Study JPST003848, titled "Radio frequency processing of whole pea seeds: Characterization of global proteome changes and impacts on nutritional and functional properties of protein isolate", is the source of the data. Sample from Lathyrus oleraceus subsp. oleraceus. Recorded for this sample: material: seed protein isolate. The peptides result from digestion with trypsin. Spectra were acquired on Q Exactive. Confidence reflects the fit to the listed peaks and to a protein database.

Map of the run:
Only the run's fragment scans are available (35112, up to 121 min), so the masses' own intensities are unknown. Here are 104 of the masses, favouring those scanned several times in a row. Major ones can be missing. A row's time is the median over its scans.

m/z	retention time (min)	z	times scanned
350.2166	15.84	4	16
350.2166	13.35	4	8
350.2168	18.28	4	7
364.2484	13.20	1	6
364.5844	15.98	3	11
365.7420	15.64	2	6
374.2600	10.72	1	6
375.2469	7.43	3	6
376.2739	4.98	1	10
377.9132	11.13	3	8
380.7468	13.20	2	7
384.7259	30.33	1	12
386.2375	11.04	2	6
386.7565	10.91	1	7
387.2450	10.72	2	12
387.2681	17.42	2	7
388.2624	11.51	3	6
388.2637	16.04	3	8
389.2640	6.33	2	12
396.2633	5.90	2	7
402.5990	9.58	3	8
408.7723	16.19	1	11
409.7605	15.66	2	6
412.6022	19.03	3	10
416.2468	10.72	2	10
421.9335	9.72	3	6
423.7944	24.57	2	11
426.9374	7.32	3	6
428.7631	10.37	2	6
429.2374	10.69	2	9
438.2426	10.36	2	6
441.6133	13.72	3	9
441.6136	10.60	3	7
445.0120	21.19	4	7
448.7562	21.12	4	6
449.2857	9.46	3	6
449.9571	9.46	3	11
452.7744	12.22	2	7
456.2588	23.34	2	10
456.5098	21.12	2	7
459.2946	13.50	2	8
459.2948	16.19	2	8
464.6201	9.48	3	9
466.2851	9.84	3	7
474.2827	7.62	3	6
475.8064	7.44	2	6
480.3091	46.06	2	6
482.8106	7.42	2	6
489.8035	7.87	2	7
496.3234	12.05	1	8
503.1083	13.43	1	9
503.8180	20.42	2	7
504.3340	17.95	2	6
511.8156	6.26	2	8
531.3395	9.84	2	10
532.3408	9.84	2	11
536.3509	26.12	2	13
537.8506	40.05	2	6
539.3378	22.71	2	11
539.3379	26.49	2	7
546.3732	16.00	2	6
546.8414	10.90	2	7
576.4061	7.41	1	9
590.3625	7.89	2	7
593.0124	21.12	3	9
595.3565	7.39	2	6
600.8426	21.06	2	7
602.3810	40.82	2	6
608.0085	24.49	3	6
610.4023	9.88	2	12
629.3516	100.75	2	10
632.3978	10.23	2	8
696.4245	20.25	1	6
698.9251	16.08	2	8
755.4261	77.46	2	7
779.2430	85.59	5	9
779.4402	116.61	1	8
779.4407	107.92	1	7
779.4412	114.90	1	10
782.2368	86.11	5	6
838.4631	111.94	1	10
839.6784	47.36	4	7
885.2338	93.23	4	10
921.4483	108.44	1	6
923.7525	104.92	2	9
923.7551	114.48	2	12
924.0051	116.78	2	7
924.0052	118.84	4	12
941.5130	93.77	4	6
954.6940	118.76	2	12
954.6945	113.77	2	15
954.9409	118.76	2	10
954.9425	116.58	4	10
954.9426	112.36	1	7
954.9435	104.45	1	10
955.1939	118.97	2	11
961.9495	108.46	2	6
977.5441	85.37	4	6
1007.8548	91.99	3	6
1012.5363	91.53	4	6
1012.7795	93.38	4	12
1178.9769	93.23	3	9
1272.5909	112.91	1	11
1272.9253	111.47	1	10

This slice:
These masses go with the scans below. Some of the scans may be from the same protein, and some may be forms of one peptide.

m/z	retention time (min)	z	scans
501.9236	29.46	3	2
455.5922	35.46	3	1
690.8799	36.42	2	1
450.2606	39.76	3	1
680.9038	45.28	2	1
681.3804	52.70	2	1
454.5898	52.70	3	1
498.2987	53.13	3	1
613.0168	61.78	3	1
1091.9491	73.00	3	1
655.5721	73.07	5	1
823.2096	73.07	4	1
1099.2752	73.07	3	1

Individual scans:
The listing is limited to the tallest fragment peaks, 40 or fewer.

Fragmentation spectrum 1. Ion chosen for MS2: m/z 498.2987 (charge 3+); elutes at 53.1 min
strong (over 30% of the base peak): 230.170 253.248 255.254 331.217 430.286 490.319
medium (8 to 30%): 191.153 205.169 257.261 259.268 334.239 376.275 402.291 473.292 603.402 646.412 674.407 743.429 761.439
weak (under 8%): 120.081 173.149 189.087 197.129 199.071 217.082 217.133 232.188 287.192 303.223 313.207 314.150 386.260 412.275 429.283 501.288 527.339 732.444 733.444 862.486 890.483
Fragment matches: 376.275: y1, 490.319: y2, 603.402: y3, 732.444: y4, 331.217: b1, 430.286: b2, 527.339: b3, 674.407: b4, 761.439: b5, 890.483: b6, 473.292: y2-NH3, 412.275: b2-H2O, 743.429: b5-H2O, 303.223: a1, 402.291: a2, 646.412: a4, 733.444: a5, 862.486: a6, 189.087: int(SE-CO), 197.129: int(VP), 199.071: int(SE-H2O), 217.082: int(SE), 120.081: immonium F, 230.170: cleaved tag
Candidate: [TMT6plex]-TVPFSEINK[TMT6plex] (prob. 0.99)

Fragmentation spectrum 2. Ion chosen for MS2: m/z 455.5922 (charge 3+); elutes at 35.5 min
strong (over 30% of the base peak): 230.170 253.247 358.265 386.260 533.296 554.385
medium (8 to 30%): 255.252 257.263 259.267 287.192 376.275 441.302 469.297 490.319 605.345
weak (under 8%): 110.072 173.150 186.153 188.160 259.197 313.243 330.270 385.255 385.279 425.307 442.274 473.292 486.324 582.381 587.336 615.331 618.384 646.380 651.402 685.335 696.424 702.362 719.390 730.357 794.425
Fragment matches: 376.275: y1, 490.319: y2, 605.345: y3, 719.390: y4, 287.192: b1, 386.260: b2, 533.296: b3, 646.380: b4, 473.292: y2-NH3, 587.336: y3-H2O, 702.362: y4-NH3, 469.297: b3-CH4SO, 582.381: b4-CH4SO, 696.424: b5-CH4SO, 259.197: a1, 358.265: a2, 618.384: a4, 230.170: cleaved tag
Candidate: [TMT6plex]-GVM[Oxidation]LNDNK[TMT6plex] (prob. 0.50); alternatively [TMT6plex]-GVM[Oxidation]INDNK[TMT6plex] (prob. 0.50)
I/L variants: identical fragment masses.

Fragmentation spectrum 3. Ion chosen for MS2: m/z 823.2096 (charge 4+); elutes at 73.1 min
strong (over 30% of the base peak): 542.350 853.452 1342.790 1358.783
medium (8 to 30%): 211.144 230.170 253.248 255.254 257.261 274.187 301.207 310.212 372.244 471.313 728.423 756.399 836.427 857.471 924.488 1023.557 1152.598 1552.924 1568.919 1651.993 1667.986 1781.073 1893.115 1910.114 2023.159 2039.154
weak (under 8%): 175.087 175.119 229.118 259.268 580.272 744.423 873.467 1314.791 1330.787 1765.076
Fragment matches: 175.119: y1, 274.187: y2, 756.399: y7, 853.452: y8, 924.488: y9, 1023.557: y10, 1152.598: y11, 301.207: b1, 372.244: b2, 471.313: b3, 542.350: b4, 744.423: b5, 873.467: b6, 1358.783: b9, 728.423: b10++, 1568.919: b11, 1667.986: b12, 1781.073: b13, 1910.114: b14, 2039.154: b15, 836.427: y8-NH3, 1330.787: a9, 211.144: int(PL), 229.118: int(EV), 310.212: int(PLV), 580.272: int(PPQAGE), 230.170: cleaved tag
Candidate: [TMT6plex]-AAVAW[Oxidation]EAGK[TMT6plex]PLVIEEVEVAPPQAGEVR (prob. 0.70); alternatively none of these (prob. 0.30)

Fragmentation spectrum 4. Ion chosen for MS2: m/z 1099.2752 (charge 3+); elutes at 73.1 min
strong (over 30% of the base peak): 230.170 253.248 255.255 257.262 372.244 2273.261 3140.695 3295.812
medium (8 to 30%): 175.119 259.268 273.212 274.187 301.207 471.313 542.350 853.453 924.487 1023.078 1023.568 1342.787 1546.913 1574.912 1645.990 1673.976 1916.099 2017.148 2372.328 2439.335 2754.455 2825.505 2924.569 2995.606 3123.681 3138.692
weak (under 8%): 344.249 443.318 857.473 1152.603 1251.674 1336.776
Fragment matches: -
Candidate: no confident match

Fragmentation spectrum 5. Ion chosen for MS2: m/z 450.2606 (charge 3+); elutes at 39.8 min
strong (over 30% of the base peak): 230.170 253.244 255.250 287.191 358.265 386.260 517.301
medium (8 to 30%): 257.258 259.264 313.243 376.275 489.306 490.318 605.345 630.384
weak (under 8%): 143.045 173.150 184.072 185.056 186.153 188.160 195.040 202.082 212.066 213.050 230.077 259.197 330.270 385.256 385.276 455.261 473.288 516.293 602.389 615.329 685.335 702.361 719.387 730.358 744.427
Fragment matches: 376.275: y1, 490.318: y2, 605.345: y3, 719.387: y4, 287.191: b1, 386.260: b2, 517.301: b3, 630.384: b4, 744.427: b5, 473.288: y2-NH3, 702.361: y4-NH3, 259.197: a1, 358.265: a2, 489.306: a3, 602.389: a4, 202.082: int(ND-CO), 230.077: int(ND), 230.170: cleaved tag
Candidate: [TMT6plex]-GVMLNDNK[TMT6plex] (prob. 0.50); alternatively [TMT6plex]-GVMINDNK[TMT6plex] (prob. 0.50)
I/L variants: identical fragment masses.

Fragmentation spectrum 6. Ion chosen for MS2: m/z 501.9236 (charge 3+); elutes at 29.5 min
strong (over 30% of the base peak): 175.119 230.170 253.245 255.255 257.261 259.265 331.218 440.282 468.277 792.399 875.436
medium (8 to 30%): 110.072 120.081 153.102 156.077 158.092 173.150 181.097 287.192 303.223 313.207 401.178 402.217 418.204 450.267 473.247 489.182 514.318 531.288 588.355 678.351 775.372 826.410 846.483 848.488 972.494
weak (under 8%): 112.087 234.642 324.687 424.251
Fragment matches: 175.119: y1, 418.204: y3, 531.288: y4, 678.351: y5, 792.399: y6, 331.218: b1, 468.277: b2, 234.642: b2++, 826.410: b5, 158.092: y1-NH3, 401.178: y3-NH3, 775.372: y6-NH3, 875.436: y7-CH4SO, 972.494: y8-CH4SO, 450.267: b2-H2O, 303.223: a1, 440.282: a2, 110.072: immonium H, 112.087: immonium R-NH3, 120.081: immonium F, 230.170: cleaved tag
Candidate: [TMT6plex]-THPM[Oxidation]NFLNER (prob. 0.99)

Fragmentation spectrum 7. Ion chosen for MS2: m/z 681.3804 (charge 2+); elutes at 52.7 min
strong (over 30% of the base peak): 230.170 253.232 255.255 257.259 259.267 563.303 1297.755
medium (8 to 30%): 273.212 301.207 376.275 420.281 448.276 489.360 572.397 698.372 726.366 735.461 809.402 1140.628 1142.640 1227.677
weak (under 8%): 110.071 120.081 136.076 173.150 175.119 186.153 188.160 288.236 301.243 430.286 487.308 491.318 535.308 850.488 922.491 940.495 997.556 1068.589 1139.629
Fragment matches: 376.275: y1, 489.360: y2, 301.207: b1, 448.276: b2, 563.303: b3, 726.366: b4, 572.397: y3-CH4SO, 735.461: y4-CH4SO, 850.488: y5-CH4SO, 997.556: y6-CH4SO, 809.402: b5-CH4SO, 922.491: b6-CH4SO, 273.212: a1, 420.281: a2, 535.308: a3, 698.372: a4, 120.081: immonium F, 136.076: immonium Y, 230.170: cleaved tag
Candidate: [TMT6plex]-AFDYM[Oxidation]LK[TMT6plex] (prob. 0.99)

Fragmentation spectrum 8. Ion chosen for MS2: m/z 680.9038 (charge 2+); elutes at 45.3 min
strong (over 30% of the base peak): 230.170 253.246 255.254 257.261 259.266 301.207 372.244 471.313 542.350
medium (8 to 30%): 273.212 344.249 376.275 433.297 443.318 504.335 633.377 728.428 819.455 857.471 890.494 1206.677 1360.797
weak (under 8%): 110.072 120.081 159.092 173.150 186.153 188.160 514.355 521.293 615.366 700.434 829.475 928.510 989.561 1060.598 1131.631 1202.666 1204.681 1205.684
Fragment matches: 376.275: y1, 433.297: y2, 504.335: y3, 633.377: y4, 819.455: y5, 890.494: y6, 989.561: y7, 1060.598: y8, 301.207: b1, 372.244: b2, 471.313: b3, 542.350: b4, 728.428: b5, 857.471: b6, 928.510: b7, 615.366: y4-H2O, 273.212: a1, 344.249: a2, 443.318: a3, 514.355: a4, 700.434: a5, 829.475: a6, 1360.797: precursor, 159.092: immonium W, 230.170: cleaved tag
Candidate: [TMT6plex]-AAVAWEAGK[TMT6plex] (prob. 0.99)

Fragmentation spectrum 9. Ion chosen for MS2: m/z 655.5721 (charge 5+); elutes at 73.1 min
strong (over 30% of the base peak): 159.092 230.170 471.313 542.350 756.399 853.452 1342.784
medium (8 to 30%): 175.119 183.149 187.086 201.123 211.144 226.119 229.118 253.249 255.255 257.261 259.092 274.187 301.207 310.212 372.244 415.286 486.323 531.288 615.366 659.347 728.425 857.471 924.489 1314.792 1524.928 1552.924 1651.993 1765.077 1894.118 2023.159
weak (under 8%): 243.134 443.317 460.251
Relative to scan 8, the neutral mass is about 1913.03 Da heavier. Recurring here: that scan's b1, b2, b3, b4, b5 and b6.
Fragment matches: 175.119: y1, 274.187: y2, 460.251: y4, 531.288: y5, 659.347: y6, 756.399: y7, 853.452: y8, 924.489: y9, 301.207: b1, 372.244: b2, 471.313: b3, 542.350: b4, 728.425: b5, 857.471: b6, 1342.784: b9, 1552.924: b11, 1651.993: b12, 1765.077: b13, 1894.118: b14, 2023.159: b15, 443.317: a3, 1314.792: a9, 1524.928: a11, 183.149: int(PL-CO), 201.123: int(EV-CO), 211.144: int(PL), 226.119: int(PQ), 229.118: int(EV), 243.134: int(IE), 259.092: int(EE), 310.212: int(PLV), 415.286: int(GK[TMT6plex]), 486.323: int(AGK[TMT6plex]), 615.366: int(EAGK[TMT6plex]), 159.092: immonium W, 230.170: cleaved tag
Candidate: [TMT6plex]-AAVAWEAGK[TMT6plex]PLVIEEVEVAPPQAGEVR (prob. 0.99)

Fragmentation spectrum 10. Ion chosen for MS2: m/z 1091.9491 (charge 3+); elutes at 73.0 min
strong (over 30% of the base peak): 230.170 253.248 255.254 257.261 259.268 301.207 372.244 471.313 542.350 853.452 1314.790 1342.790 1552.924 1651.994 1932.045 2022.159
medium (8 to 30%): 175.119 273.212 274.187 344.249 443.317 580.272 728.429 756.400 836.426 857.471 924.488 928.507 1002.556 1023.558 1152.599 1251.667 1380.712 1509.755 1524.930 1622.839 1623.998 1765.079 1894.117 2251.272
Same neutral mass as scan 9, at another charge and at about the same time. Recurring here: scan 9's b12, b13, b14, y1, y2, y7, y8 and y9.
Fragment matches: 175.119: y1, 274.187: y2, 756.400: y7, 853.452: y8, 924.488: y9, 1023.558: y10, 1152.599: y11, 1251.667: y12, 1380.712: y13, 1509.755: y14, 1622.839: y15, 1932.045: y18, 301.207: b1, 372.244: b2, 471.313: b3, 542.350: b4, 728.429: b5, 857.471: b6, 928.507: b7, 1342.790: b9, 1552.924: b11, 1651.994: b12, 1765.079: b13, 1894.117: b14, 2251.272: b17, 836.426: y8-NH3, 273.212: a1, 344.249: a2, 443.317: a3, 1314.790: a9, 1524.930: a11, 1623.998: a12, 580.272: int(PPQAGE), 230.170: cleaved tag
Candidate: [TMT6plex]-AAVAWEAGK[TMT6plex]PLVIEEVEVAPPQAGEVR (prob. 0.99)

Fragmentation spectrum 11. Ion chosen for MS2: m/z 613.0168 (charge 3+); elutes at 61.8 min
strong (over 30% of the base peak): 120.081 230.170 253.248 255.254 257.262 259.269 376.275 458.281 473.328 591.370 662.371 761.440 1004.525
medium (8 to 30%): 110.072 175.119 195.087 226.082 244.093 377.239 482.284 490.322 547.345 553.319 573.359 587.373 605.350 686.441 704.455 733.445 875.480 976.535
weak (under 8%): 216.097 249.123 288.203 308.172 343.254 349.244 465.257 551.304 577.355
Fragment matches: 376.275: y1, 473.328: y2, 587.373: y3, 686.441: y4, 458.281: b1, 605.350: b2, 662.371: b3, 761.440: b4, 875.480: b5, 1004.525: b6, 577.355: a2, 733.445: a4, 976.535: a6, 216.097: int(NE-CO), 226.082: int(NE-H2O), 244.093: int(NE), 120.081: immonium F, 230.170: cleaved tag
Candidate: [TMT6plex]-K[Succinyl]FGVNEFVNPK[TMT6plex] (prob. 0.90)

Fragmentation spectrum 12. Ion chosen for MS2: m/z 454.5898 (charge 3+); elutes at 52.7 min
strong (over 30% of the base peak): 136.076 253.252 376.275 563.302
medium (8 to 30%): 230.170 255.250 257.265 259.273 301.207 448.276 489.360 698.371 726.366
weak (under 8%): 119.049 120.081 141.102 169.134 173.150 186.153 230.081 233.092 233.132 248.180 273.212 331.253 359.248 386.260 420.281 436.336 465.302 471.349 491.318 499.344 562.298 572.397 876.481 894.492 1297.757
The same neutral mass as scan 7, at another charge and at about the same time. Recurring here: scan 7's b1, b2, b3, b4, y1 and y2.
Fragment matches: 376.275: y1, 489.360: y2, 301.207: b1, 448.276: b2, 563.302: b3, 726.366: b4, 359.248: y1-NH3, 471.349: y2-H2O, 572.397: y3-CH4SO, 273.212: a1, 420.281: a2, 698.371: a4, 120.081: immonium F, 136.076: immonium Y, 230.170: cleaved tag
Candidate: [TMT6plex]-AFDYM[Oxidation]LK[TMT6plex] (prob. 0.99)

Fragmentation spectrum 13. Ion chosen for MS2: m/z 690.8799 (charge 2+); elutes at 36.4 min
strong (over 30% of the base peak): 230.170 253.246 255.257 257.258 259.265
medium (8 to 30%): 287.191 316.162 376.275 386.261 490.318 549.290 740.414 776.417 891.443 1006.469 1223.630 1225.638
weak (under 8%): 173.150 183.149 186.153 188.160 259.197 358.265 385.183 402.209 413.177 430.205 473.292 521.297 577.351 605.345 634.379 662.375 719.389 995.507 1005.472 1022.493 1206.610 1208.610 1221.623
Fragment matches: 376.275: y1, 490.318: y2, 605.345: y3, 719.389: y4, 995.507: y6, 287.191: b1, 386.261: b2, 549.290: b3, 662.375: b4, 776.417: b5, 891.443: b6, 473.292: y2-NH3, 259.197: a1, 358.265: a2, 521.297: a3, 634.379: a4, 230.170: cleaved tag
Candidate: [TMT6plex]-GVM[Dioxidation]LNDNK[TMT6plex] (prob. 0.45); alternatively [TMT6plex]-GVM[Dioxidation]INDNK[TMT6plex] (prob. 0.45)
I/L variants: identical fragment masses.

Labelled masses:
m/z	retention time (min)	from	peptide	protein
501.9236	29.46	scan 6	[TMT6plex]-THPM[Oxidation]NFLNER	Alcohol dehydrogenase 1 (P12886)
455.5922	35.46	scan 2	[TMT6plex]-GVM[Oxidation]LNDNK[TMT6plex] (I or L uncertain)	Alcohol dehydrogenase 1 (P12886)
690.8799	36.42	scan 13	[TMT6plex]-GVM[Dioxidation]LNDNK[TMT6plex] (I or L uncertain)	Alcohol dehydrogenase 1 (P12886)
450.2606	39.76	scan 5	[TMT6plex]-GVMLNDNK[TMT6plex] (I or L uncertain)	Alcohol dehydrogenase 1 (P12886)
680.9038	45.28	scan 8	[TMT6plex]-AAVAWEAGK[TMT6plex]	Alcohol dehydrogenase 1 (P12886)
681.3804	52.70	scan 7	[TMT6plex]-AFDYM[Oxidation]LK[TMT6plex]	Alcohol dehydrogenase 1 (P12886)
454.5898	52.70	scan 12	[TMT6plex]-AFDYM[Oxidation]LK[TMT6plex]	Alcohol dehydrogenase 1 (P12886)
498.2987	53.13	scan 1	[TMT6plex]-TVPFSEINK[TMT6plex]	Alcohol dehydrogenase 1 (P12886)
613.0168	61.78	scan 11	[TMT6plex]-K[Succinyl]FGVNEFVNPK[TMT6plex]	Alcohol dehydrogenase 1 (P12886)
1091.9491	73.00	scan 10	[TMT6plex]-AAVAWEAGK[TMT6plex]PLVIEEVEVAPPQAGEVR	Alcohol dehydrogenase 1 (P12886)
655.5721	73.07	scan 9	[TMT6plex]-AAVAWEAGK[TMT6plex]PLVIEEVEVAPPQAGEVR	Alcohol dehydrogenase 1 (P12886)
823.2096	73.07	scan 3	[TMT6plex]-AAVAW[Oxidation]EAGK[TMT6plex]PLVIEEVEVAPPQAGEVR (uncertain)	Alcohol dehydrogenase 1 (P12886), if the peptide is right
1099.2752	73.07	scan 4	no label	-

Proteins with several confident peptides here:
- Scans 1, 2, 5, 6, 7, 8, 9, 10, 11, 12 and 13: 7 peptides of Alcohol dehydrogenase 1 (P12886). These scans cover residues 13-39, 124-131, 238-248, 307-316 and 353-368 of its 380 residues. Scan 3 may belong here too.